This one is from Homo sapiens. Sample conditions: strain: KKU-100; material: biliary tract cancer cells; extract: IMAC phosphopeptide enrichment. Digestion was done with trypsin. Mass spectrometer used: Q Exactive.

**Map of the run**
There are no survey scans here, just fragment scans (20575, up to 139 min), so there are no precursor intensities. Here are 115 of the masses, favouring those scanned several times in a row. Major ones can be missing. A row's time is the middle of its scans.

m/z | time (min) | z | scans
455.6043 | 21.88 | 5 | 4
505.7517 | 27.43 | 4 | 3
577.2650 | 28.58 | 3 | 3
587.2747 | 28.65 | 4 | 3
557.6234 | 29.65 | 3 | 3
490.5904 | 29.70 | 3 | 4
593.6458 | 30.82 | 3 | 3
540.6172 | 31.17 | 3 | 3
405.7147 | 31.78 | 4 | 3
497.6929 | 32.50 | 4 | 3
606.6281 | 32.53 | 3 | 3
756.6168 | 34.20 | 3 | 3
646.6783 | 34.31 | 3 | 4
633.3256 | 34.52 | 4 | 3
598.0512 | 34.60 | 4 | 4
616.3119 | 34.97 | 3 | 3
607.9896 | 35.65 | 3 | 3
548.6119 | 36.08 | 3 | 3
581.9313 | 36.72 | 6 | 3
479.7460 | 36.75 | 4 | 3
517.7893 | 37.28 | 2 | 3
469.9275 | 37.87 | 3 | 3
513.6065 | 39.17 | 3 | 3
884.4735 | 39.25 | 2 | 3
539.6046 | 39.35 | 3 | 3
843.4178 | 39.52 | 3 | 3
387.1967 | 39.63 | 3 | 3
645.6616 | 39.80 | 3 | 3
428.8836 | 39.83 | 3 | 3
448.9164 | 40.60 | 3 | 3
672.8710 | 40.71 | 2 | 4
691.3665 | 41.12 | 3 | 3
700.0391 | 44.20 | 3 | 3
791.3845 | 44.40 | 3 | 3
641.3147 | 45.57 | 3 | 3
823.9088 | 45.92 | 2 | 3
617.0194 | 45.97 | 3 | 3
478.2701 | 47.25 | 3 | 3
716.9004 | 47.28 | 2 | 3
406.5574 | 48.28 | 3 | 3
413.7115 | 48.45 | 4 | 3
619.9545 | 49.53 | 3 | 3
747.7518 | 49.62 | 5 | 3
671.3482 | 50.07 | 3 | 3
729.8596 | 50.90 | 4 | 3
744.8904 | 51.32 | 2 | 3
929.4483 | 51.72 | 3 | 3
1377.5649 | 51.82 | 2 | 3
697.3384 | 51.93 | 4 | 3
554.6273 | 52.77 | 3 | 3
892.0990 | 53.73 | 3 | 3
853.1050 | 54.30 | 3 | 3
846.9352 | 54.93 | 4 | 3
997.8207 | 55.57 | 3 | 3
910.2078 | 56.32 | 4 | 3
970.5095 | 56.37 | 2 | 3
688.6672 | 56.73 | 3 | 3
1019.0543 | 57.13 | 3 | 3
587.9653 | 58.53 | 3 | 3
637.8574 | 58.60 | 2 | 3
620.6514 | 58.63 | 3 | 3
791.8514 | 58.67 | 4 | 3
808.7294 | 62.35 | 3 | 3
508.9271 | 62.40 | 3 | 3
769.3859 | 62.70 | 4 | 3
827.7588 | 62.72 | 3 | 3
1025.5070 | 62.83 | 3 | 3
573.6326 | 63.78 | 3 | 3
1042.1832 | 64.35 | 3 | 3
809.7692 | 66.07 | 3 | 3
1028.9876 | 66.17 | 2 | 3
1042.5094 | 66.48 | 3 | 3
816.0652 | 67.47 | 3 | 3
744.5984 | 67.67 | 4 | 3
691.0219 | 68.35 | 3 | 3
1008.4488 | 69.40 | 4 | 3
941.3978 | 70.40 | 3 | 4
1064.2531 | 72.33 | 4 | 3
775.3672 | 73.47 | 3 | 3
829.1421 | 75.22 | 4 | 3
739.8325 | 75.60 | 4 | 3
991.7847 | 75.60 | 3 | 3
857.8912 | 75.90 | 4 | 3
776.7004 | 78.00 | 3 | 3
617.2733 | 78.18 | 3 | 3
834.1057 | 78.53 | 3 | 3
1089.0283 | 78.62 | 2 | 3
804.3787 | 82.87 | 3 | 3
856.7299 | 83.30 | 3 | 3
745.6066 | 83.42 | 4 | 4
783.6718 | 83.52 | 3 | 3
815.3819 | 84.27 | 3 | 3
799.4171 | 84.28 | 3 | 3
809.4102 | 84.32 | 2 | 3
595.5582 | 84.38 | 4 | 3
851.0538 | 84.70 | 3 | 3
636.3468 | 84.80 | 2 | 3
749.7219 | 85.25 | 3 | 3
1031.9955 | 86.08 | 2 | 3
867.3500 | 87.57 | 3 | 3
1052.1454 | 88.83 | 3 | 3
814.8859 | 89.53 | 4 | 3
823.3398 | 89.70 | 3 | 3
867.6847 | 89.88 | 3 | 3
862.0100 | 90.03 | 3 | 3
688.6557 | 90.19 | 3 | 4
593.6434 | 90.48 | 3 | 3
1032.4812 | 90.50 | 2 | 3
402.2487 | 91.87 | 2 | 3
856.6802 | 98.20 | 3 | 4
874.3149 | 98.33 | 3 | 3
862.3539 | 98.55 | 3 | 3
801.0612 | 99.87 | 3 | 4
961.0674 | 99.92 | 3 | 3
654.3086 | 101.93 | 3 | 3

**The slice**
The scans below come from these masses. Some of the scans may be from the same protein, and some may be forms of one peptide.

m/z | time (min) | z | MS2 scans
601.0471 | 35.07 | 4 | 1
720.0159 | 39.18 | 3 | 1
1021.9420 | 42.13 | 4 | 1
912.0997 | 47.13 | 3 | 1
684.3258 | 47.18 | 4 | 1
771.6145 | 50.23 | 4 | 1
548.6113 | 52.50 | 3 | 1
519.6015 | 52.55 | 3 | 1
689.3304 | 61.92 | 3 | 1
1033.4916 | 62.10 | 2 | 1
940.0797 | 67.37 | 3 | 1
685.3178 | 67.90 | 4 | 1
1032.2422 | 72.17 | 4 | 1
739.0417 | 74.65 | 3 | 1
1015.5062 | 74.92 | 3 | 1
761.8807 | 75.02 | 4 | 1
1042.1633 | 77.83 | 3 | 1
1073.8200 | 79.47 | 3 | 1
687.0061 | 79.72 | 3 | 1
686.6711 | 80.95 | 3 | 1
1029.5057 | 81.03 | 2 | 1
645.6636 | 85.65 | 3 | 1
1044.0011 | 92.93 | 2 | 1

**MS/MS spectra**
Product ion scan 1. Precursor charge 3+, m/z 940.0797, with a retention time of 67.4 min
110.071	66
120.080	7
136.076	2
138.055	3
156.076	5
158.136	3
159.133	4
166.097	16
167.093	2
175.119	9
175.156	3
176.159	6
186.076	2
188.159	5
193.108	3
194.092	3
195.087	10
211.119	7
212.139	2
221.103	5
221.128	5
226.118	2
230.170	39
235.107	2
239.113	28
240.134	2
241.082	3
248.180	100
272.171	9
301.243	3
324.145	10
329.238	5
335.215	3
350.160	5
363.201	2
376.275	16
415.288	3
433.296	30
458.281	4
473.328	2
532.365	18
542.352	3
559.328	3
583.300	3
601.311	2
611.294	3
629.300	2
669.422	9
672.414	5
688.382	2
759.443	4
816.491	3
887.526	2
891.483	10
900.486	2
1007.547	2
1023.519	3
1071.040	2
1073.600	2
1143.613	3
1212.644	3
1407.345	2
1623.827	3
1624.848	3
Top candidate: (+229.16)-HTFS(+79.97)GVAS(+79.97)VES(+79.97)SSGEAFHVGK(+229.16)
Conf.: very weak
Alternatives: (+229.16)-HT(+79.97)FS(+79.97)GVASVES(+79.97)SSGEAFHVGK(+229.16) - very weak; (+229.16)-HT(+79.97)FSGVAS(+79.97)VES(+79.97)SSGEAFHVGK(+229.16) - very weak; (+229.16)-HT(+79.97)FS(+79.97)GVAS(+79.97)VESSSGEAFHVGK(+229.16) - very weak
Peak annotations for the first candidate: imm. H 110.07; imm. F 120.08; intact tag 230.17; y4^2+ 335.22; y1 376.28; y2-18 415.29; y2 433.30; y3 532.37; y4 669.42; y5 816.49; y6 887.53; y8 1073.60

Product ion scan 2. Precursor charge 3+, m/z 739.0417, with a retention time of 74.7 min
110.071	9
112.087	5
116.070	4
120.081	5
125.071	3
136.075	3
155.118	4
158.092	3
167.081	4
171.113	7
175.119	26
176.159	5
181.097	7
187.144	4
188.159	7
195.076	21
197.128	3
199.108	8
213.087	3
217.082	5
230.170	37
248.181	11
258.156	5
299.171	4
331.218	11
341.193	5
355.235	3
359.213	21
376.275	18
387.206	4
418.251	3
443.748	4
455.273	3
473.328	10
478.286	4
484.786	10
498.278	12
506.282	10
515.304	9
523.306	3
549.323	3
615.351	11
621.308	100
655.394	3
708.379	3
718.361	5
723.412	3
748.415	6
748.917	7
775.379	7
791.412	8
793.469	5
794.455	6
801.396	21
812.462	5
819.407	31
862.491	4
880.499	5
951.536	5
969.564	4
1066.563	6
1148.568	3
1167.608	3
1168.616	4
Top candidate: (+229.16)-EFDPTITDASLS(+79.97)LPSRR via the M+1 peak
Conf.: weak
Alternatives: (+229.16)-EFDPTITDAS(+79.97)LSLPSRR via the M+1 peak - weak
Peak annotations for the first candidate: imm. R-17 112.09; imm. F 120.08; y1-17 158.09; internal PT-28 171.11; y1 175.12; internal PT-18 181.10; internal PT 199.11; internal DP 213.09; internal TD 217.08; intact tag 230.17; y4^2+ 258.16; y2 331.22; internal PSR 341.19; b1 359.21; y3 418.25; a2 478.29; y9-98^2+ 484.79; y4-17 498.28; b2 506.28; y4 515.30; b3 621.31; b4 718.36; y14-98^2+ 748.42; y14-98^2+ M+1 748.92; a5 791.41; b5-18 801.40; b5 819.41; b8 1148.57

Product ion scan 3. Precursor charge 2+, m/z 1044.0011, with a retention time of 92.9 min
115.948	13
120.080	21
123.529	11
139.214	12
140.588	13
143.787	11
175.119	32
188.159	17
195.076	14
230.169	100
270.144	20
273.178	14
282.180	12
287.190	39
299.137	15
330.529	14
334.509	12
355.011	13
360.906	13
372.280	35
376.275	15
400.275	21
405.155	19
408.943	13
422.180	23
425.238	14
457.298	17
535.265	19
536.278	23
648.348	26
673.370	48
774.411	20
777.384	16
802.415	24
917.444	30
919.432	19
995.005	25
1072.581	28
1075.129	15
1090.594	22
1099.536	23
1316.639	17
Top candidate: (+229.16)-GLGTDEDS(+79.97)LIEIIC(+57.02)SR
Conf.: very strong
Peak annotations: y1 175.12; intact tag 230.17; b1 287.19; a2 372.28; b2 400.28; y3-17 405.16; y3 422.18; b3 457.30; y4 535.27; y5 648.35; b5 673.37; y6 777.38; b6 802.42; b7 917.44; precursor-98^2+ 995.01; y9-98 1072.58; b9-98 1099.54; y11-98 1316.64

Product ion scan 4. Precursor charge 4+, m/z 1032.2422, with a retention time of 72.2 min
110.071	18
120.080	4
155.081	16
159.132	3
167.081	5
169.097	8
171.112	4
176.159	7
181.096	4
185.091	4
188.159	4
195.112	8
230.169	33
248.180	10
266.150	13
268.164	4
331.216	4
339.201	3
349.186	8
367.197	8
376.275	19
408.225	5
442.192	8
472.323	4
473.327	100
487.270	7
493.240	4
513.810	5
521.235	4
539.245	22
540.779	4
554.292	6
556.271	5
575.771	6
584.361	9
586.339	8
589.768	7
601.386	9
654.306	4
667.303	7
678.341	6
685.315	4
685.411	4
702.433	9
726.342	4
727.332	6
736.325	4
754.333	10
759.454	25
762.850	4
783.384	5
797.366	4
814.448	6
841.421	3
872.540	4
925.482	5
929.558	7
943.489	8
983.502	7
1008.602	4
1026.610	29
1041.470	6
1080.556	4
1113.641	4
Top candidate: (+229.16)-TSS(+79.97)VVEEHFQASVS(+79.97)PTEAAPPATGDQSPGLGTQPK(+229.16)
Conf.: very weak
Alternatives: (+229.16)-TS(+79.97)SVVEEHFQASVS(+79.97)PTEAAPPATGDQSPGLGTQPK(+229.16) - very weak; (+229.16)-TSS(+79.97)VVEEHFQAS(+79.97)VSPTEAAPPATGDQSPGLGTQPK(+229.16) - very weak; (+229.16)-TS(+79.97)SVVEEHFQAS(+79.97)VSPTEAAPPATGDQSPGLGTQPK(+229.16) - very weak
Peak annotations for the first candidate: imm. H 110.07; imm. F 120.08; internal PG 155.08; internal SP-18 167.08; internal AP 169.10; internal GL 171.11; internal SP 185.09; internal PP 195.11; intact tag 230.17; internal APP 266.15; internal PGL 268.16; b1 331.22; internal PPAT 367.20; y1 376.28; internal PATGD 442.19; y2 473.33; b3-98 487.27; y8^2+ 513.81; internal PPATGD 539.25; b8-98^2+ 540.78; internal PGLGTQ 554.29; y3-17 584.36; b4-98 586.34; b8^2+ 589.77; y3 601.39; b10-98^2+ 678.34; b5-98 685.41; y4 702.43; b10^2+ 727.33; b11-17^2+ 754.33; y5 759.45; b11^2+ 762.85; b5 783.38; b12-18^2+ 797.37; b6-98 814.45; y6 872.54; y7 929.56; b7-98 943.49; y8-18 1008.60; y8 1026.61; b7 1041.47; b8-98 1080.56; y9 1113.64

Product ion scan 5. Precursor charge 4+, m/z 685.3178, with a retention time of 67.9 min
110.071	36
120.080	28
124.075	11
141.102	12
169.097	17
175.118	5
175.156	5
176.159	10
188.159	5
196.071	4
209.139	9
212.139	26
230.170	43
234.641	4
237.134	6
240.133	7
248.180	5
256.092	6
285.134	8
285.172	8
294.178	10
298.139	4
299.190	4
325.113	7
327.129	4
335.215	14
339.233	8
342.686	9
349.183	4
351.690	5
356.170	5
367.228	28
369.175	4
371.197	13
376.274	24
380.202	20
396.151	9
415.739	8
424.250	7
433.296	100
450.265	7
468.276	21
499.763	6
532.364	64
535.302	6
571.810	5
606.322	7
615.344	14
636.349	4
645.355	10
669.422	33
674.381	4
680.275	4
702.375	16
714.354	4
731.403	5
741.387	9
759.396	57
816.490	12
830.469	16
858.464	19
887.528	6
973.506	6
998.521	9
Top candidate: (+229.16)-HTFSGVAS(+79.97)VESSS(+79.97)GEAFHVGK(+229.16)
Conf.: weak
Alternatives: (+229.16)-HTFSGVAS(+79.97)VES(+79.97)SSGEAFHVGK(+229.16) - very weak; (+229.16)-HTFSGVAS(+79.97)VESS(+79.97)SGEAFHVGK(+229.16) - very weak; (+229.16)-HTFSGVASVESS(+79.97)S(+79.97)GEAFHVGK(+229.16) - very weak
Peak annotations for the first candidate: imm. H 110.07; imm. F 120.08; internal HV-28 209.14; intact tag 230.17; b2^2+ 234.64; internal HV 237.13; internal FH 285.13; y4^2+ 335.22; a1 339.23; b4-18^2+ 342.69; b4^2+ 351.69; internal AFH 356.17; b1 367.23; b5-18^2+ 371.20; y1 376.27; b5^2+ 380.20; y2 433.30; b2-18 450.27; b2 468.28; b8-98^2+ 499.76; y3 532.36; y9-98^2+ 571.81; b3 615.34; y4 669.42; a4 674.38; b4 702.38; a5 731.40; b5-18 741.39; b5 759.40; y5 816.49; a6 830.47; b6 858.46; y6 887.53; b8-98 998.52

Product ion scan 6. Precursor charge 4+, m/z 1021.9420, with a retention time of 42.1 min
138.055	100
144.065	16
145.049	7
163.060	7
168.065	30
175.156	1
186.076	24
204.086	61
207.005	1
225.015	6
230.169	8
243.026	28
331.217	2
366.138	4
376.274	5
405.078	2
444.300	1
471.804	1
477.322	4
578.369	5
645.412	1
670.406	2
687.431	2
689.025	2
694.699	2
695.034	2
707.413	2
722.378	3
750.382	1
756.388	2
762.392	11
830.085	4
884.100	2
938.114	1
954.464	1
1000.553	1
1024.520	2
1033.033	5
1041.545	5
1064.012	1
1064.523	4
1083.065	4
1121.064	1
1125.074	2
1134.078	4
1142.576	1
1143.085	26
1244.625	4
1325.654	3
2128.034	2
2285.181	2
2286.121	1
Top candidate: (+229.16)-TLSRPSETC(+57.02)NETTK(+229.16) with an N-glycan of about 2002 Da, composition not settled, taking the precursor as the M+1 isotope peak
Conf.: strong
Peak annotations: HexNAc fragment 138.06; HexNAc fragment 144.07; HexNAc-2H2O 168.07; HexNAc-H2O 186.08; HexNAc 204.09; intact tag 230.17; b1 331.22; HexHexNAc 366.14; y1 376.27; b2 444.30; y2 477.32; y3 578.37; b4-17 670.41; b4 687.43; Y0^3+ 694.70; Y0^3+ M+1 695.03; y4 707.41; Y1^3+ 762.39; Y2^3+ 830.09; Y3^3+ 884.10; Y4^3+ 938.11; b7 1000.55; Y0^2+ 1041.55; y7-18 1064.52; Y1^2+ 1143.09; Y3^2+ 1325.65; Y1 2285.18

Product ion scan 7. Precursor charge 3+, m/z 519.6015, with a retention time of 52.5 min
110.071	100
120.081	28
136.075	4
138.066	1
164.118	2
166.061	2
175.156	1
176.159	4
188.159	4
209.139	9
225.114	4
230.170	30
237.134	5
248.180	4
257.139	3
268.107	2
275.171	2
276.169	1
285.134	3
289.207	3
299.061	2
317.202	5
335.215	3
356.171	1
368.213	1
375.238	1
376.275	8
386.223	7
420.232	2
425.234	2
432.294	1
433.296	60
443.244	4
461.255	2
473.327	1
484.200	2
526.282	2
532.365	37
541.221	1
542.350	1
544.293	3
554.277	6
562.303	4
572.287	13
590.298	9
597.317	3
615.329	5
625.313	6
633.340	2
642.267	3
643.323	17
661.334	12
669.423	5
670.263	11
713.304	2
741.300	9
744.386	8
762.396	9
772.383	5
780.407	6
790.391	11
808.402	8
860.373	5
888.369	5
Top candidate: (+229.16)-SS(+79.97)GEAFHVGK(+229.16)
Conf.: strong
Peak annotations: imm. H 110.07; imm. F 120.08; internal HV-28 209.14; intact tag 230.17; internal HV 237.13; internal FH-28 257.14; internal FH 285.13; a1 289.21; b1 317.20; y4^2+ 335.22; internal AFH 356.17; y1 376.28; b2-98 386.22; y2 433.30; b3-98 443.24; b2 484.20; y3 532.37; b3 541.22; b4-98 572.29; a4 642.27; b5-98 643.32; y4 669.42; b4 670.26; a5 713.30; b5 741.30; b6-98 790.39; a6 860.37; b6 888.37

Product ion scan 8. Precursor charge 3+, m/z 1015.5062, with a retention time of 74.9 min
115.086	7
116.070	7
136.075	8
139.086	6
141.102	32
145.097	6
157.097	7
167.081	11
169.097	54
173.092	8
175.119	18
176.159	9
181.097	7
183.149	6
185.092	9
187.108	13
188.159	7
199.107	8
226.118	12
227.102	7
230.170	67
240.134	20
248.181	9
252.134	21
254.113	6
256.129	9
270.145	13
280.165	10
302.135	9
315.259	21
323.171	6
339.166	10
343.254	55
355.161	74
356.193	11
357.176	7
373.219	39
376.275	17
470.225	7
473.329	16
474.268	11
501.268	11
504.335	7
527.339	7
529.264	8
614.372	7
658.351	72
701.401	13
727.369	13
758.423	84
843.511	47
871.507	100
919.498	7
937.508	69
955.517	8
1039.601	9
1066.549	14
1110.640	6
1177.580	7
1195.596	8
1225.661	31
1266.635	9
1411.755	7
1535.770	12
Top candidate: (+229.16)-LPSSSGLPAADVSPATAEEPLS(+79.97)PSTPTR
Conf.: very strong
Peak annotations: internal PA-28 141.10; internal AT-28 145.10; internal PS-28 157.10; internal PS-18 167.08; internal PA 169.10; internal AT 173.09; y1 175.12; internal TP-18 181.10; internal PS 185.09; internal VS 187.11; internal TP 199.11; internal EP 227.10; intact tag 230.17; internal PAA 240.13; internal PAT-18 252.13; internal SPA 256.13; internal PAT 270.15; internal DVS 302.14; a1 315.26; b1 343.25; internal PAAD 355.16; y3-17 356.19; internal AADV 357.18; y3 373.22; internal PATAE 470.23; y4 474.27; b3 527.34; internal PSSSGL 529.26; b4 614.37; y6 658.35; b5 701.40; y7-98 727.37; b6 758.42; a7 843.51; b7 871.51; y9-98 937.51; b9 1039.60; y10-98 1066.55; b10 1110.64; y11-98 1195.60; b11 1225.66; y12-98 1266.64; b13 1411.76; y15-98 1535.77

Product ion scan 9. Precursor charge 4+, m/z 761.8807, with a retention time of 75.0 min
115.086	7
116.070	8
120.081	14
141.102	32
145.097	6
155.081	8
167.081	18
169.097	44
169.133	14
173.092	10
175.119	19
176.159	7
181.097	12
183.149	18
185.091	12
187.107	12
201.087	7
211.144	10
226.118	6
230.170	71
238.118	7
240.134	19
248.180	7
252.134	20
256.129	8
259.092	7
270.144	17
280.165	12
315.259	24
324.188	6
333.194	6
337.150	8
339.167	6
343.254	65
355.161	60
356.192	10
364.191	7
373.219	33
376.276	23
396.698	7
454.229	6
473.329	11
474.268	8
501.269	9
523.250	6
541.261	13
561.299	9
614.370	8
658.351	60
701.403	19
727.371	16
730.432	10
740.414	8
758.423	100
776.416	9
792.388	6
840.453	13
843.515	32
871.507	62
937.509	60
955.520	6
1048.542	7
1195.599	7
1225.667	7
Same neutral mass as scan 8, at another charge and at about the same time. Shared peaks include scan 8's b5, b6, b7, b11, y1, y3, y4 and y6.
Top candidate: (+229.16)-LPSSSGLPAADVSPATAEEPLS(+79.97)PSTPTR
Conf.: very strong
Peak annotations: internal PA-28 141.10; internal AT-28 145.10; internal AT-18 155.08; internal PS-18 167.08; internal PA 169.10; internal AT 173.09; y1 175.12; internal LP-28 183.15; internal PS 185.09; internal VS 187.11; internal AE 201.09; internal LP 211.14; intact tag 230.17; internal SPA-18 238.12; internal PAA 240.13; internal PAT-18 252.13; internal SPA 256.13; internal EE 259.09; internal PAT 270.14; a1 315.26; b1 343.25; internal PAAD 355.16; y3-17 356.19; y7-98^2+ 364.19; y3 373.22; internal PAADV 454.23; y4 474.27; internal PAADVS 541.26; y5 561.30; b4 614.37; y6 658.35; b5 701.40; y7-98 727.37; a6 730.43; b6-18 740.41; b6 758.42; y8-98 840.45; a7 843.52; b7 871.51; y9-98 937.51; y11-98 1195.60; b11 1225.67

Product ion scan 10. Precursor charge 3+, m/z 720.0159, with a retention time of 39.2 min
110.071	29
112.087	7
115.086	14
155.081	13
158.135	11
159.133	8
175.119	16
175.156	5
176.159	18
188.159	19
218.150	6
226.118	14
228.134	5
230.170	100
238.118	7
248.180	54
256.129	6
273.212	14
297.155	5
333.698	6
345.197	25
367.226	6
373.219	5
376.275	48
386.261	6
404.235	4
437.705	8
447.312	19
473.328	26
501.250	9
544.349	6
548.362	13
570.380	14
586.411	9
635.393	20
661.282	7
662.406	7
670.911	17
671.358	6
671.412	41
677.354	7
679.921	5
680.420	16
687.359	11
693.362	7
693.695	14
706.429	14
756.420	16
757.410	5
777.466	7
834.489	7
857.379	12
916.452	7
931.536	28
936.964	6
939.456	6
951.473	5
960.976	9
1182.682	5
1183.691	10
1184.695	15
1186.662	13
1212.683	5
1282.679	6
Top candidate: (+229.16)-DSS(+79.97)C(+57.02)GRPGTPGAASTAK(+229.16)
Conf.: weak
Alternatives: (+229.16)-DS(+79.97)SC(+57.02)GRPGTPGAASTAK(+229.16) - weak
Peak annotations for the first candidate: imm. R-17 112.09; internal PGA 226.12; intact tag 230.17; internal PGT-18 238.12; internal PGT 256.13; internal PGAA 297.16; b1 345.20; y1 376.28; a2 404.24; b6-98^2+ 437.71; y2 447.31; b3-98 501.25; y3 548.36; y4 635.39; b4-98 661.28; precursor-98^3+ 687.36; y5 706.43; y6 777.47; y7 834.49; y8 931.54; y11 1186.66

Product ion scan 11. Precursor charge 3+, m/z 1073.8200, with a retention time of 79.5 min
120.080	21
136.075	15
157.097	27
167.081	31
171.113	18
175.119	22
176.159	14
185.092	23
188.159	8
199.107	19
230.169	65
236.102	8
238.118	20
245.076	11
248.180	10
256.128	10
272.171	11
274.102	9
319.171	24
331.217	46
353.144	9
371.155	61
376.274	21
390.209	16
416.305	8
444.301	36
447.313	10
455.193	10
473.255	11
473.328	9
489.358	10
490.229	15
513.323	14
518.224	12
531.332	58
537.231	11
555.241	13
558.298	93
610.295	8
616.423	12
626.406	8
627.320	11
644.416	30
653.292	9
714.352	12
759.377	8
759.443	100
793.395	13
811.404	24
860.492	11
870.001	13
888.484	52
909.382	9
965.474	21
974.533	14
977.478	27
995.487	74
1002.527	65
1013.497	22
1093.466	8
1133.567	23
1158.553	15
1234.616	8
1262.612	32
Top candidate: (+229.16)-TISIDENMEPSPTGDFYPSPSS(+79.97)PAAGSR
Conf.: strong
Peak annotations: imm. F 120.08; imm. Y 136.08; internal PS-28 157.10; internal PS-18 167.08; internal PT-28 171.11; y1 175.12; internal PS 185.09; internal PT 199.11; intact tag 230.17; internal PTG-18 238.12; internal DE 245.08; internal PTG 256.13; internal TGD 274.10; y3 319.17; b1 331.22; internal PTGD 371.16; y4 390.21; a2 416.31; b2 444.30; y9^2+ 455.19; b3-18 513.32; internal PTGDF 518.22; b3 531.33; internal PSPTGD 555.24; y6 558.30; a4 616.42; b4-18 626.41; y7-98 627.32; b4 644.42; y8-98 714.35; b5 759.44; y9-98 811.40; a6 860.49; b6 888.48; y9 909.38; a7 974.53; y11-98 995.49; b7 1002.53; y11 1093.47; b8 1133.57; y12-98 1158.55; a9 1234.62; b9 1262.61

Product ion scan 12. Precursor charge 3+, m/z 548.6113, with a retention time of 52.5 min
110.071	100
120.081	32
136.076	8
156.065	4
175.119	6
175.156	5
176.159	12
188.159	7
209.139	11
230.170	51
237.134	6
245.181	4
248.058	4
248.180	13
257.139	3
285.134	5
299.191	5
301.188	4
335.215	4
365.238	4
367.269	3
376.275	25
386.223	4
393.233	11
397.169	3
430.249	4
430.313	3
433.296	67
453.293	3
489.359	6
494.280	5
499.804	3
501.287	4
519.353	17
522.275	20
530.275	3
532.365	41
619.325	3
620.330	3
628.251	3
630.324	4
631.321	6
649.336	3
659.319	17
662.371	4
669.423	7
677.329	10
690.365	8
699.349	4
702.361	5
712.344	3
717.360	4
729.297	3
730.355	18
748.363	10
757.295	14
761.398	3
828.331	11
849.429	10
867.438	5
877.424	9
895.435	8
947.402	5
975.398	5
Compared with scan 7, the neutral mass is about 87.03 Da heavier. The peaks in common include scan 7's y1, y2, y3, y4 and y4^2+. Moved by the same mass: that scan's b3 to 628.25 (b4 here), b4 to 757.30 (b5 here), b5 to 828.33 (b6 here), b6 to 975.40 (b7 here).
Top candidate: (+229.16)-S(+79.97)SSGEAFHVGK(+229.16)
Conf.: strong
Alternatives: (+229.16)-SS(+79.97)SGEAFHVGK(+229.16) - very weak
Peak annotations for the first candidate: imm. H 110.07; imm. F 120.08; internal HV-28 209.14; intact tag 230.17; internal HV 237.13; internal FH-28 257.14; internal FH 285.13; y4^2+ 335.22; y1 376.28; b2-98 386.22; b1 397.17; y2 433.30; b4-98 530.28; y3 532.37; b4 628.25; b5-98 659.32; y4 669.42; a5 729.30; b6-98 730.36; b5 757.30; b6 828.33; b7-98 877.42; a7 947.40; b7 975.40

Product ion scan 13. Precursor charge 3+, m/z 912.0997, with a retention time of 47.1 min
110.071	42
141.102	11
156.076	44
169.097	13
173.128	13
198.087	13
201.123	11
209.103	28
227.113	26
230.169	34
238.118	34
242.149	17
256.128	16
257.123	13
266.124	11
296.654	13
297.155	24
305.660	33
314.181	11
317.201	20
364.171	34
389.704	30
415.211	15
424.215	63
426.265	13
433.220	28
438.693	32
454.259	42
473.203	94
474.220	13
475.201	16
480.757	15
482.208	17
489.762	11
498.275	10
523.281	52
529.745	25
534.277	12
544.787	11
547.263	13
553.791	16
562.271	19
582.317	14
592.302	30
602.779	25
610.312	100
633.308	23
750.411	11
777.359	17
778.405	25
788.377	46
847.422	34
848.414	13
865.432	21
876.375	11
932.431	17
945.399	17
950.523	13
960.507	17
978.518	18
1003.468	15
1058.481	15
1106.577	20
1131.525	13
Top candidate: (+229.16)-SHSS(+79.97)PASLQLGTGAGAAGSPAQQHAH
Conf.: moderate
Alternatives: (+229.16)-SHS(+79.97)SPASLQLGTGAGAAGSPAQQHAH - very weak
Peak annotations for the first candidate: imm. H 110.07; internal PA-28 141.10; y1 156.08; internal PA 169.10; internal SL-28 173.13; internal SL 201.12; y2-18 209.10; y2 227.11; intact tag 230.17; internal PAS-18 238.12; internal LQ 242.15; internal PAS 256.13; internal QQ 257.12; internal QH 266.12; internal PAQ 297.16; b4-98^2+ 305.66; b1 317.20; y3 364.17; b6-98^2+ 389.70; a2 426.27; b7-98^2+ 433.22; b6^2+ 438.69; b2 454.26; b7-18^2+ 473.20; y4-18 474.22; y4-17 475.20; b7^2+ 482.21; b8-98^2+ 489.76; b3-18 523.28; b8-18^2+ 529.75; b9-98^2+ 553.79; internal PAQQH 562.27; b9^2+ 602.78; b4-98 610.31; internal PAQQHA 633.31; b6-98 778.41; y7 788.38; b7-98 865.43; b6 876.38; y9 932.43; b7-18 945.40; b8-98 978.52; y10 1003.47; b8-18 1058.48; b9-98 1106.58; y12 1131.53

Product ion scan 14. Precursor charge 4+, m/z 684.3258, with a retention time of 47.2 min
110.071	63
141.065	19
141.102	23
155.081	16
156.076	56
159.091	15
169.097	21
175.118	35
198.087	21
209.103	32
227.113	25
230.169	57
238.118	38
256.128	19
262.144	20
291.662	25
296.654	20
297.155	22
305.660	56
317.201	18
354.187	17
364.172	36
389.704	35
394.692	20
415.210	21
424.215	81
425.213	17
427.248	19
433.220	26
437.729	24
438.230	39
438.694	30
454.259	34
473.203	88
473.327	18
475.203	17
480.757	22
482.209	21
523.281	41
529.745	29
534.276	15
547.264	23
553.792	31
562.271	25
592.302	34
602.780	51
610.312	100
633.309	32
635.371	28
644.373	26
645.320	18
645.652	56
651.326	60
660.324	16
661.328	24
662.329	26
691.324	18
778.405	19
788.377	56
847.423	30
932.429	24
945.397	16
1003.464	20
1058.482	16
Top candidate: (+229.16)-SHS(+79.97)SPASLQLGTGAGAAGSPAQQHAH
Conf.: moderate
Alternatives: (+229.16)-SHSS(+79.97)PASLQLGTGAGAAGSPAQQHAH - very weak
Peak annotations for the first candidate: imm. H 110.07; internal PA-28 141.10; y1 156.08; internal PA 169.10; y2-18 209.10; y2 227.11; intact tag 230.17; internal SPA-18 238.12; internal SPA 256.13; b3-98^2+ 262.14; internal PAQ 297.16; b4-98^2+ 305.66; b1 317.20; b5-98^2+ 354.19; y3 364.17; b6-98^2+ 389.70; y7^2+ 394.69; internal PAQQ 425.21; b7-98^2+ 433.22; b6^2+ 438.69; b2 454.26; b7-18^2+ 473.20; y4-17 475.20; b7^2+ 482.21; b3-98 523.28; b8-18^2+ 529.75; b9-98^2+ 553.79; internal PAQQH 562.27; b9^2+ 602.78; b4-98 610.31; internal PAQQHA 633.31; y6 691.32; b6-98 778.41; y7 788.38; y9 932.43; b7-18 945.40; y10 1003.46; b8-18 1058.48

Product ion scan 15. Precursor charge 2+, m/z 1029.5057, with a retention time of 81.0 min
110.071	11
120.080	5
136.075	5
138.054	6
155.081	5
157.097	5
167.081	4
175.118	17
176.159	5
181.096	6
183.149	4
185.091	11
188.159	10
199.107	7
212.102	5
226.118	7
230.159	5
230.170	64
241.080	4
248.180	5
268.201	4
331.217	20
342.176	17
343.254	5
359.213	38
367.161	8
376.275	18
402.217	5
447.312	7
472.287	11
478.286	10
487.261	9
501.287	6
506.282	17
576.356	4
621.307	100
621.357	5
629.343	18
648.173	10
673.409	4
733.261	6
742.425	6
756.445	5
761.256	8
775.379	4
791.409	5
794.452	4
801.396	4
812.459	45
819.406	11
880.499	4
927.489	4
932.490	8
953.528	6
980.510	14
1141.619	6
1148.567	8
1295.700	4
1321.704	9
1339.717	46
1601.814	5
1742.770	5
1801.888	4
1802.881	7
Top candidate: (+229.16)-EFDPTITDAS(+79.97)LSLPSR
Conf.: weak
Alternatives: (+229.16)-EFDPTITDASLS(+79.97)LPSR - very weak
Peak annotations for the first candidate: imm. F 120.08; internal PS-28 157.10; internal PS-18 167.08; y1 175.12; internal PT-18 181.10; internal PS 185.09; internal PT 199.11; intact tag 230.17; a1 331.22; y3-17 342.18; b1 359.21; y4 472.29; a2 478.29; b2 506.28; b3 621.31; a5 791.41; b5-18 801.40; y8-98 812.46; b5 819.41; y9-98 927.49; b6 932.49; precursor-98^2+ 980.51; y11-98 1141.62; b8 1148.57; y13-98 1339.72; b13-98 1601.81

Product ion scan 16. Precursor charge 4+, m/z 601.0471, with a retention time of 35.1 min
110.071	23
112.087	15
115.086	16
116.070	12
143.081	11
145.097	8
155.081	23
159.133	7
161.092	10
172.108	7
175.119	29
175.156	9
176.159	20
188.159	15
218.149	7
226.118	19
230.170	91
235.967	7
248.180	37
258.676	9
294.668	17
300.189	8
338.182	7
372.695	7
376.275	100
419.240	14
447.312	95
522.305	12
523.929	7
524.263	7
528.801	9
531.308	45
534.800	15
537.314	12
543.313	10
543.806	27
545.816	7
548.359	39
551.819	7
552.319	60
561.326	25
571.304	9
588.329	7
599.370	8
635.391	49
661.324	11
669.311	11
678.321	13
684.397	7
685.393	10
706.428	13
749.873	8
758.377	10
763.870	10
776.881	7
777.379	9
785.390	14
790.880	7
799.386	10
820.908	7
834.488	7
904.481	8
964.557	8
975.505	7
Top candidate: (+229.16)-SRDSS(+79.97)C(+57.02)GRPGTPGAASTAK(+229.16)
Conf.: moderate
Alternatives: (+229.16)-SRDSSC(+57.02)GRPGT(+79.97)PGAASTAK(+229.16) - very weak; (+229.16)-SRDS(+79.97)SC(+57.02)GRPGTPGAASTAK(+229.16) - very weak
Peak annotations for the first candidate: imm. R-17 112.09; internal PGA 226.12; intact tag 230.17; b3^2+ 294.67; b4^2+ 338.18; b5-98^2+ 372.70; y1 376.28; y2 447.31; y3 548.36; b3-17 571.30; b3 588.33; y4 635.39; y5 706.43; b13-98^2+ 763.87; b14-98^2+ 799.39; y7 834.49

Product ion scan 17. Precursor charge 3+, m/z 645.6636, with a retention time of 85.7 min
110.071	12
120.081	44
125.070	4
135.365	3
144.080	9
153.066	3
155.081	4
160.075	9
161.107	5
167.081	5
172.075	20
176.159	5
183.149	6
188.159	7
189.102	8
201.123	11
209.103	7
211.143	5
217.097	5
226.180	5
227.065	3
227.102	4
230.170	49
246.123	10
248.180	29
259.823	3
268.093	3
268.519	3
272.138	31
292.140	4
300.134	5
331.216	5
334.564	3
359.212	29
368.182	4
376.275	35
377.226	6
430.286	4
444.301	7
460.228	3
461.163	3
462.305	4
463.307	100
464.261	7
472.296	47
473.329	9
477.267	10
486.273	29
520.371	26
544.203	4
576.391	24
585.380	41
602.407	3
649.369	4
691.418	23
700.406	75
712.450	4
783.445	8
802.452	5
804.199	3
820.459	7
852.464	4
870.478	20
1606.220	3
Top candidate: (+229.16)-ELLDTS(+79.97)FEDLSK(+229.16)
Conf.: weak
Alternatives: (+229.16)-ELLDT(+79.97)SFEDLSK(+229.16) - very weak
Peak annotations for the first candidate: imm. F 120.08; internal LS 201.12; intact tag 230.17; a1 331.22; b1 359.21; y1 376.28; a2 444.30; y2 463.31; b2 472.30; y3 576.39; b3 585.38; y4 691.42; b4 700.41; b5-18 783.45; y5-18 802.45; y5 820.46; b6-98 870.48

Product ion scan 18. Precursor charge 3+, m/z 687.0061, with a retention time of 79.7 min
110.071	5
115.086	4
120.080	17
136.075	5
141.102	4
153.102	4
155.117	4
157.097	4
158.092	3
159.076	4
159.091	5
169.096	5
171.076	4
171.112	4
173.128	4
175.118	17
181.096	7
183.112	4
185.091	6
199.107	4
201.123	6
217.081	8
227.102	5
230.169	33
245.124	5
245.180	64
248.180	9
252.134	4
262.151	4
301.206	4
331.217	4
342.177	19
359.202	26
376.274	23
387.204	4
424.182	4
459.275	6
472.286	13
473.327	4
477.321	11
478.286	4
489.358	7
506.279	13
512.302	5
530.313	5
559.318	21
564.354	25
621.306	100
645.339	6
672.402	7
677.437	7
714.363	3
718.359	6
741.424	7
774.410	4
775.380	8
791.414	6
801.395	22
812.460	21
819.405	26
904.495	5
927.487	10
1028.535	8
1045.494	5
Top candidate: (+229.16)-EFDPTITDAS(+79.97)LSLPSR via the M+1 peak
Conf.: very strong
Peak annotations: imm. F 120.08; internal PS-28 157.10; y1-17 158.09; internal PT-28 171.11; internal LS-28 173.13; y1 175.12; internal PT-18 181.10; internal LS-18 183.11; internal PS 185.09; internal PT 199.11; internal LS 201.12; internal TD 217.08; intact tag 230.17; y2-17 245.12; y2 262.15; a1 331.22; y3-17 342.18; y3 359.20; y4 472.29; a2 478.29; b2 506.28; y5 559.32; b3 621.31; y6 672.40; b4 718.36; y7-98 741.42; a5 791.41; b5-18 801.40; y8-98 812.46; b5 819.41; y9-98 927.49; y10-98 1028.54

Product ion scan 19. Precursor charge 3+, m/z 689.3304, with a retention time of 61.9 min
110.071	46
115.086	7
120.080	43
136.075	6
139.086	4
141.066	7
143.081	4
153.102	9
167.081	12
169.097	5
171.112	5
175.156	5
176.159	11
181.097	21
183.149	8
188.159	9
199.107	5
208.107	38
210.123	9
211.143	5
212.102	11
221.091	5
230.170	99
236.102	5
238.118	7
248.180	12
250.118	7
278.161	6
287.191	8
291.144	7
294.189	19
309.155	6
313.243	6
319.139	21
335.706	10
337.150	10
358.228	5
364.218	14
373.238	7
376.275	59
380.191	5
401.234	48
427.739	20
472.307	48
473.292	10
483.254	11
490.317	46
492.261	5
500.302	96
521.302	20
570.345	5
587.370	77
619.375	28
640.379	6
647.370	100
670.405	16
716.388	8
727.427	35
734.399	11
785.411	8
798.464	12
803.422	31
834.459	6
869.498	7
Top candidate: (+229.16)-GNVFSS(+79.97)PTAAGT(+79.97)PNK(+229.16)
Conf.: strong
Peak annotations: internal AA-28 115.09; imm. F 120.08; internal AA 143.08; internal PT-28 171.11; internal PT-18 181.10; internal PT 199.11; internal PN 212.10; intact tag 230.17; b1 287.19; y3^2+ 294.19; y4-98^2+ 335.71; y5-98^2+ 364.22; a2 373.24; y1 376.28; b2 401.23; a3 472.31; y2-17 473.29; y2 490.32; b3 500.30; y3-17 570.35; y3 587.37; a4 619.38; b4 647.37; y4-98 670.41; b5-18 716.39; y5-98 727.43; b5 734.40; y6-98 798.46; b6-98 803.42; y7-98 869.50

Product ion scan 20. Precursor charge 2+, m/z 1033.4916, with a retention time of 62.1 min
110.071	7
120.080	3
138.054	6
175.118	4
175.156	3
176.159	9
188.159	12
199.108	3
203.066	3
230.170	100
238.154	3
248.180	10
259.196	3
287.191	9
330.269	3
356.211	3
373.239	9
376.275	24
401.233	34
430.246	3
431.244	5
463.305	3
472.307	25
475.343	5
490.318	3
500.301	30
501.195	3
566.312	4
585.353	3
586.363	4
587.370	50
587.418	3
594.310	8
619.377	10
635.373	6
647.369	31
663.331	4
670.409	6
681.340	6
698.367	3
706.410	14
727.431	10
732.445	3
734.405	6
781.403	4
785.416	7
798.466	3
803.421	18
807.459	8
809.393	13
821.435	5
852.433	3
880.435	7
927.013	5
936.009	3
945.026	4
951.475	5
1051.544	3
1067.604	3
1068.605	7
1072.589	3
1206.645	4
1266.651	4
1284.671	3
The same neutral mass as scan 19, at another charge and at about the same time. Recurring here: that scan's b1, b2, b3, b4, b5, y1, y2 and y3.
Top candidate: (+229.16)-GNVFSS(+79.97)PTAAGT(+79.97)PNK(+229.16)
Conf.: moderate
Alternatives: (+229.16)-GNVFSSPT(+79.97)AAGT(+79.97)PNK(+229.16) - very weak
Peak annotations for the first candidate: imm. F 120.08; internal PT 199.11; intact tag 230.17; a1 259.20; b1 287.19; a2 373.24; y1 376.28; b2 401.23; a3 472.31; y2 490.32; b3 500.30; y3 587.37; a4 619.38; b4 647.37; y4-98 670.41; a5 706.41; y5-98 727.43; b5 734.41; y6-98 798.47; b6-98 803.42; y9-98 1067.60

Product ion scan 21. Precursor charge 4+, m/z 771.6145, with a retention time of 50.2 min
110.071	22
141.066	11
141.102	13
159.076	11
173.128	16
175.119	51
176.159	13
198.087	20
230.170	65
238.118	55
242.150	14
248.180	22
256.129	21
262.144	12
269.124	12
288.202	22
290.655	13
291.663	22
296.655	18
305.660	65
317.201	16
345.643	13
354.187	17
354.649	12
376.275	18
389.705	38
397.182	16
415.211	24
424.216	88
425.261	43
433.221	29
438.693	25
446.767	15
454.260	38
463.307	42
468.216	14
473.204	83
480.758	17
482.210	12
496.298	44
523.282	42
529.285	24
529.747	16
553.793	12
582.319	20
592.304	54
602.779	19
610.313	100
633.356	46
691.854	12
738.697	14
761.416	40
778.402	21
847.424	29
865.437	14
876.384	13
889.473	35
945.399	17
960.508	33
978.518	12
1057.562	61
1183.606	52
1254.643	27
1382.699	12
Top candidate: (+229.16)-SHS(+79.97)SPASLQLGTGAGAAGS(+79.97)PAQQHAHLR
Conf.: weak
Alternatives: (+229.16)-SHSS(+79.97)PASLQLGTGAGAAGS(+79.97)PAQQHAHLR - very weak
Peak annotations for the first candidate: imm. H 110.07; internal AS-18 141.07; internal AS 159.08; y1 175.12; intact tag 230.17; internal SPA-18 238.12; internal LQ 242.15; internal SPA 256.13; b3-98^2+ 262.14; y2 288.20; b4-98^2+ 305.66; b1 317.20; b4-18^2+ 345.64; b5-98^2+ 354.19; b4^2+ 354.65; b6-98^2+ 389.71; y3 425.26; b7-98^2+ 433.22; b6^2+ 438.69; b2 454.26; b7-18^2+ 473.20; y8^2+ 480.76; b7^2+ 482.21; y4 496.30; b3-98 523.28; y9^2+ 529.29; b8-18^2+ 529.75; b9-98^2+ 553.79; y11-98^2+ 592.30; b9^2+ 602.78; b4-98 610.31; y5 633.36; y14-98^2+ 691.85; y6 761.42; b6-98 778.40; b7-98 865.44; b6 876.38; y7 889.47; b7-18 945.40; y8 960.51; b8-98 978.52; y9 1057.56; y11-98 1183.61; y12-98 1254.64; y14-98 1382.70

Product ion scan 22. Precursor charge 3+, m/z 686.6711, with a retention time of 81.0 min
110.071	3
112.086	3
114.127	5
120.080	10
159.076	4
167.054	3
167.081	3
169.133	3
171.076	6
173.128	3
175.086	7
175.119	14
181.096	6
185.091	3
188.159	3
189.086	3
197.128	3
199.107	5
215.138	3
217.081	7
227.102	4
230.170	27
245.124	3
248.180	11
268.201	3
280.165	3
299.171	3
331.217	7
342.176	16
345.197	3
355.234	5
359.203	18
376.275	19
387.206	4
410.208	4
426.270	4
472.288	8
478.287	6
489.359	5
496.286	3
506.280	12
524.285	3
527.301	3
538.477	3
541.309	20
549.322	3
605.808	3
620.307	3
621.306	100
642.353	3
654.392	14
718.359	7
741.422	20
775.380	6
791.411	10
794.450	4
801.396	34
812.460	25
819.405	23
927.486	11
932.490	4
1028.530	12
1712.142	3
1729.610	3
Top candidate: (+229.16)-EFDPTITDASLS(+79.97)LPSR
Conf.: very strong
Peak annotations: imm. R-17 112.09; imm. F 120.08; internal AS 159.08; internal PS-18 167.08; y1 175.12; internal PT-18 181.10; internal PS 185.09; internal TD-28 189.09; internal TI-18 197.13; internal PT 199.11; internal TI 215.14; internal TD 217.08; intact tag 230.17; y2-17 245.12; a1 331.22; y3-17 342.18; y3 359.20; y4 472.29; a2 478.29; b2 506.28; y5-98 541.31; y11^2+ 620.31; b3 621.31; y6-98 654.39; b4 718.36; y7-98 741.42; a5 791.41; b5-18 801.40; y8-98 812.46; b5 819.41; y9-98 927.49; b6 932.49; y10-98 1028.53

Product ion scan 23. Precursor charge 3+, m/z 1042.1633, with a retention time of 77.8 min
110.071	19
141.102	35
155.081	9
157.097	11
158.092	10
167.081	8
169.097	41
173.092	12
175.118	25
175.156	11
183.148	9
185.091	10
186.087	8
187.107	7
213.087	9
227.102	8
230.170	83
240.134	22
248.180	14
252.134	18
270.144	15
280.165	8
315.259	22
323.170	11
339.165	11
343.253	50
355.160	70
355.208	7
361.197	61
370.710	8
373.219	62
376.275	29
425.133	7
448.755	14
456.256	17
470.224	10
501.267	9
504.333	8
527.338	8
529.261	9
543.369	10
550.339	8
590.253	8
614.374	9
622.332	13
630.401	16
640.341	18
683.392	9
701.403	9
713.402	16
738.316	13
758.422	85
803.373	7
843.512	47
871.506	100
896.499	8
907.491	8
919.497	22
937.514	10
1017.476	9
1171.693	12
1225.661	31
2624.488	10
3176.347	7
Relative to scan 8, this peptide measures about 79.97 Da heavier. Recurring here: scan 8's b3, b4, b5, b6, b7, b11, y1 and y3. Moved by the same mass: scan 8's y6 to 738.32.
Top candidate: (+229.16)-LPSSSGLPAADVSPATAEEPLS(+79.97)PST(+79.97)PTR
Conf.: weak
Alternatives: (+229.16)-LPSSSGLPAADVS(+79.97)PATAEEPLSPST(+79.97)PTR - very weak
Peak annotations for the first candidate: y1-17 158.09; y1 175.12; intact tag 230.17; internal PAA 240.13; internal PAT-18 252.13; internal PAT 270.14; a1 315.26; b1 343.25; internal PAAD 355.16; y3-18 355.21; y3 373.22; y4-98 456.26; internal PATAE 470.22; b3 527.34; internal PSSSGL 529.26; b4 614.37; y6-98 640.34; b5-18 683.39; b5 701.40; y6 738.32; b6 758.42; a7 843.51; b7 871.51; y9-98 1017.48; b11 1225.66

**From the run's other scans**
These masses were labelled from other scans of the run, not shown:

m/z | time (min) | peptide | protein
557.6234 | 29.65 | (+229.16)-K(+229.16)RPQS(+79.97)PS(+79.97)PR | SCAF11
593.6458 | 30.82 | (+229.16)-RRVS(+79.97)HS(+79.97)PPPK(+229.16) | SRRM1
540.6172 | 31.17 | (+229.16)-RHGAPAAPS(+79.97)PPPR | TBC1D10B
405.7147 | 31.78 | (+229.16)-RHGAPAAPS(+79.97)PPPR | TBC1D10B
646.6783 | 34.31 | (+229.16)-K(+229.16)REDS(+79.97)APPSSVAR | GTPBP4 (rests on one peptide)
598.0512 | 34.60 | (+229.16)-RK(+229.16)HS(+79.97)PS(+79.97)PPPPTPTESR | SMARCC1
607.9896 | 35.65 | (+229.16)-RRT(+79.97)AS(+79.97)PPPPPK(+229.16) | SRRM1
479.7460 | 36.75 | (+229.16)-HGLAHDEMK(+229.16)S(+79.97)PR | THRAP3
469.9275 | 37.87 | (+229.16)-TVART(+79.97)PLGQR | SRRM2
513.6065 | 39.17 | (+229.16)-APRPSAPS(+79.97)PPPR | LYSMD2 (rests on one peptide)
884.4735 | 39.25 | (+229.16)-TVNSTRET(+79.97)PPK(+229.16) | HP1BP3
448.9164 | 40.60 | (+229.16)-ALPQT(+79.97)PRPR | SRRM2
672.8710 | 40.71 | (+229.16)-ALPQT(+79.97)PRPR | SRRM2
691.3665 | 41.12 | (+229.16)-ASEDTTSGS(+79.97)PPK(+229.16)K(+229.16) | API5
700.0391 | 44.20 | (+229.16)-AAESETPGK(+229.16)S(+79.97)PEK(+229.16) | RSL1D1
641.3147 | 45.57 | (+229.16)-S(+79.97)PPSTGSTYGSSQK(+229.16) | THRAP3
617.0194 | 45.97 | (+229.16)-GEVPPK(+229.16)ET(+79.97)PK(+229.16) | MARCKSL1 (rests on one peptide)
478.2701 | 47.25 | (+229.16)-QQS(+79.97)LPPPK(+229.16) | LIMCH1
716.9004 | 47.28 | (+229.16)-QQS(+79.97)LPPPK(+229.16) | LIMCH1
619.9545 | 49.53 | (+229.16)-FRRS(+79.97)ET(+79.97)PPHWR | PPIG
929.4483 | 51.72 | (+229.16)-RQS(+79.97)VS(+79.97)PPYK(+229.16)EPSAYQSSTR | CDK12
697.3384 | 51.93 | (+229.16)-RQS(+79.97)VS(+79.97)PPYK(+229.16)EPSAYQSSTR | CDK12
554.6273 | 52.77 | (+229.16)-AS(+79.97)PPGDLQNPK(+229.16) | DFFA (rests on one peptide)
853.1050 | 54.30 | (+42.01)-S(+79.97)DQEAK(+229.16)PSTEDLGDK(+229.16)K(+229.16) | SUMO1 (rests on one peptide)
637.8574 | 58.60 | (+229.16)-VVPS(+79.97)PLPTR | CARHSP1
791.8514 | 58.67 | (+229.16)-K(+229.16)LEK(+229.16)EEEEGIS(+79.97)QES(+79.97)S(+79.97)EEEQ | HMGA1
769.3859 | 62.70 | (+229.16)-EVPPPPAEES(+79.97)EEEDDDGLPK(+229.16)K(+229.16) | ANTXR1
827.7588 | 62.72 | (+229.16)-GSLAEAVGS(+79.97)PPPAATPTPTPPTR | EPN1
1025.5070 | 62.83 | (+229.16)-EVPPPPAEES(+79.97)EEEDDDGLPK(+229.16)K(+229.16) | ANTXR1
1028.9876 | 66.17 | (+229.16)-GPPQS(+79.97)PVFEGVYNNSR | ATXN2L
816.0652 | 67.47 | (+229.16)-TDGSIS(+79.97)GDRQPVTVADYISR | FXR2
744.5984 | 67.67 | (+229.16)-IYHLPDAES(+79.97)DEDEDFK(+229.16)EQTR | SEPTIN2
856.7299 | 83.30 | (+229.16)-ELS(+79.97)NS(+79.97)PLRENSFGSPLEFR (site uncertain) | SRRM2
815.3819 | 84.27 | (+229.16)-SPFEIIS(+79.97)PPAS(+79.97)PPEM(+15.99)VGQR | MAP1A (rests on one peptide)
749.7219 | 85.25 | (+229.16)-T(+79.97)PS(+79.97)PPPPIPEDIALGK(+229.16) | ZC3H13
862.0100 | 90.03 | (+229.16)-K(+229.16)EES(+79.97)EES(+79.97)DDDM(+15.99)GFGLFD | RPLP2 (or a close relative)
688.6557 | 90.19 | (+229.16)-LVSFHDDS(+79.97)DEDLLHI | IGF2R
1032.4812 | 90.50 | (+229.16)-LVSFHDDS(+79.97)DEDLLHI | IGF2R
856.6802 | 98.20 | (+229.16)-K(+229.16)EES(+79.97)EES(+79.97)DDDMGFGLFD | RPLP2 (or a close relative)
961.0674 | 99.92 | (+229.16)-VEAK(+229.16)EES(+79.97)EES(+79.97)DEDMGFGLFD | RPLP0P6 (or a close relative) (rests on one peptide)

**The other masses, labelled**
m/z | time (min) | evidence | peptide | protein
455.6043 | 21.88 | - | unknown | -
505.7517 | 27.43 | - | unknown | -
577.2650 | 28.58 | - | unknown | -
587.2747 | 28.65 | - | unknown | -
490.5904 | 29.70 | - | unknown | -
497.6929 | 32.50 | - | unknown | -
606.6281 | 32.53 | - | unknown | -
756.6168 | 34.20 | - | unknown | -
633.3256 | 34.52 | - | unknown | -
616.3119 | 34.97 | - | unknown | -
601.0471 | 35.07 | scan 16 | (+229.16)-SRDSS(+79.97)C(+57.02)GRPGTPGAASTAK(+229.16) (site uncertain) | HCN2
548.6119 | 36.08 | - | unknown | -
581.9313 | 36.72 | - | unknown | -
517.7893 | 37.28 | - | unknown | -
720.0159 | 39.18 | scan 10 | (+229.16)-DSS(+79.97)C(+57.02)GRPGTPGAASTAK(+229.16) (site uncertain) | HCN2
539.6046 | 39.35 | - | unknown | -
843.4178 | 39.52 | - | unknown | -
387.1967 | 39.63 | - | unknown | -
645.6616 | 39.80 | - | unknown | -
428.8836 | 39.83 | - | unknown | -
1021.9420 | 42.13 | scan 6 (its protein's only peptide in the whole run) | (+229.16)-TLSRPSETC(+57.02)NETTK(+229.16) plus an N-glycan near 2002 Da; its composition is open, taking the precursor as the M+1 isotope peak | FKBP10 (rests on one peptide)
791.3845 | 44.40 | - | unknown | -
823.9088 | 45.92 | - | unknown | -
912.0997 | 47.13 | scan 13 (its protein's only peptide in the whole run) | (+229.16)-SHSS(+79.97)PASLQLGTGAGAAGSPAQQHAH (site uncertain) | WWTR1 (rests on one peptide)
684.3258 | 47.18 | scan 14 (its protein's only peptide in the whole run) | (+229.16)-SHS(+79.97)SPASLQLGTGAGAAGSPAQQHAH (site uncertain) | WWTR1 (rests on one peptide)
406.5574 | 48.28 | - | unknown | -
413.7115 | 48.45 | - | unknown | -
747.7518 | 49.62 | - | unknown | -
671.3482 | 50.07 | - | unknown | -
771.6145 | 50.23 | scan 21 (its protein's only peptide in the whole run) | (+229.16)-SHS(+79.97)SPASLQLGTGAGAAGS(+79.97)PAQQHAHLR (site uncertain) | WWTR1 (rests on one peptide)
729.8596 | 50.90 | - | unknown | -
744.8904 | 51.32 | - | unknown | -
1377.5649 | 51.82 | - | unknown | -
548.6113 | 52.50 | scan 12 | (+229.16)-S(+79.97)SSGEAFHVGK(+229.16) (site uncertain) | AHSG of Bos taurus, a contaminant
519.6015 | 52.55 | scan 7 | (+229.16)-SS(+79.97)GEAFHVGK(+229.16) | AHSG of Bos taurus, a contaminant
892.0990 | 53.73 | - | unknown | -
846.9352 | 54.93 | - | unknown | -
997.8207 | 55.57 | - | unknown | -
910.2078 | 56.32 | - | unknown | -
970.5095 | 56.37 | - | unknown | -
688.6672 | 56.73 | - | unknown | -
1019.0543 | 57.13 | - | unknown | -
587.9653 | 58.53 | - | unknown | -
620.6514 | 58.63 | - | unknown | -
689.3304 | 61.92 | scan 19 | (+229.16)-GNVFSS(+79.97)PTAAGT(+79.97)PNK(+229.16) | CALD1
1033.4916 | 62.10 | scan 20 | (+229.16)-GNVFSS(+79.97)PTAAGT(+79.97)PNK(+229.16) (site uncertain) | CALD1
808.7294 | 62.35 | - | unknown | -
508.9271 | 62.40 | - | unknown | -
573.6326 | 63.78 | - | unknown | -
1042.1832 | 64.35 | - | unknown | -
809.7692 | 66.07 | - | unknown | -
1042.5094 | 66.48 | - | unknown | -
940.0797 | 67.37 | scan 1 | (+229.16)-HTFS(+79.97)GVAS(+79.97)VES(+79.97)SSGEAFHVGK(+229.16) (only a guess) | AHSG of Bos taurus, a contaminant, if the peptide is right
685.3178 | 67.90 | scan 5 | (+229.16)-HTFSGVAS(+79.97)VESSS(+79.97)GEAFHVGK(+229.16) (site uncertain) | AHSG of Bos taurus, a contaminant
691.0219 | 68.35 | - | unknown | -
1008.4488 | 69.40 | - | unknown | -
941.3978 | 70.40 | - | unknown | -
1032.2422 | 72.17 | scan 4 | (+229.16)-TSS(+79.97)VVEEHFQASVS(+79.97)PTEAAPPATGDQSPGLGTQPK(+229.16) (only a guess) | ZZEF1, if the peptide is right
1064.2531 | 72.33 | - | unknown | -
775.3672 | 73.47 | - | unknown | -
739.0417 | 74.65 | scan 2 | (+229.16)-EFDPTITDASLS(+79.97)LPSRR via the M+1 peak (site uncertain) | CALD1
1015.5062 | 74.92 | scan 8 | (+229.16)-LPSSSGLPAADVSPATAEEPLS(+79.97)PSTPTR | ZZEF1
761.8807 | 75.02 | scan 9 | (+229.16)-LPSSSGLPAADVSPATAEEPLS(+79.97)PSTPTR | ZZEF1
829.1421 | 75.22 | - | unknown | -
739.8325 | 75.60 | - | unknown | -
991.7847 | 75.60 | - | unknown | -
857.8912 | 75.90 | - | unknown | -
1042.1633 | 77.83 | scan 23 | (+229.16)-LPSSSGLPAADVSPATAEEPLS(+79.97)PST(+79.97)PTR (site uncertain) | ZZEF1
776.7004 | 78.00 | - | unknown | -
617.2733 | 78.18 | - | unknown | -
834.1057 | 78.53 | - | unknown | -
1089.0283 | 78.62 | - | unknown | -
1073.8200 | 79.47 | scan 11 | (+229.16)-TISIDENMEPSPTGDFYPSPSS(+79.97)PAAGSR | NFIB
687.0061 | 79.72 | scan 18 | (+229.16)-EFDPTITDAS(+79.97)LSLPSR via the M+1 peak | CALD1
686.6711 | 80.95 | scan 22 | (+229.16)-EFDPTITDASLS(+79.97)LPSR | CALD1
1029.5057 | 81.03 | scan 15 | (+229.16)-EFDPTITDAS(+79.97)LSLPSR (site uncertain) | CALD1
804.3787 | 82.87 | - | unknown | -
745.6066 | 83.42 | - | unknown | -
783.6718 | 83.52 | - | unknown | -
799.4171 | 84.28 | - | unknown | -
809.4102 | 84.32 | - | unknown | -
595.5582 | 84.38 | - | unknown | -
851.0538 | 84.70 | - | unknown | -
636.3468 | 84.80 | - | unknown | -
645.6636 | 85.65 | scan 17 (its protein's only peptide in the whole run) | (+229.16)-ELLDTS(+79.97)FEDLSK(+229.16) (site uncertain) | RPP38 (rests on one peptide)
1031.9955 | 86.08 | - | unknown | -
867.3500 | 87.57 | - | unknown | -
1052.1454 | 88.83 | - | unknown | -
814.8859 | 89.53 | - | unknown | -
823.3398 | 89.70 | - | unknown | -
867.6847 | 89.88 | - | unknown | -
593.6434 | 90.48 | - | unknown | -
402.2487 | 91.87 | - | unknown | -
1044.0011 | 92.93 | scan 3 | (+229.16)-GLGTDEDS(+79.97)LIEIIC(+57.02)SR | ANXA2 (or a close relative)
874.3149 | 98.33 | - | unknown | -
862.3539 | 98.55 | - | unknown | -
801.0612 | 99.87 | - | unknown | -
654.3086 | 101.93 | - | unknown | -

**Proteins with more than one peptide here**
- Scans 2, 15, 18, 19, 20 and 22: 3 peptides of Caldesmon (CALD1, Q05682). These scans cover residues 120-136 and 719-733 of its 793 residues.
- Scans 5, 7 and 12: 3 peptides of Alpha-2-HS-glycoprotein (AHSG, P12763, Bos taurus), a common contaminant. These scans cover residues 313-333 of its 359 residues. Scan 1 may belong here too.
- Scans 10 and 16: 2 peptides of Potassium/sodium hyperpolarization-activated cyclic nucleotide-gated channel 2 (HCN2, Q9UL51). These scans cover residues 77-95 of its 889 residues.
- Scans 13, 14 and 21: 2 peptides of WW domain-containing transcription regulator protein 1 (WWTR1, Q9GZV5). These scans cover residues 87-114 of its 400 residues.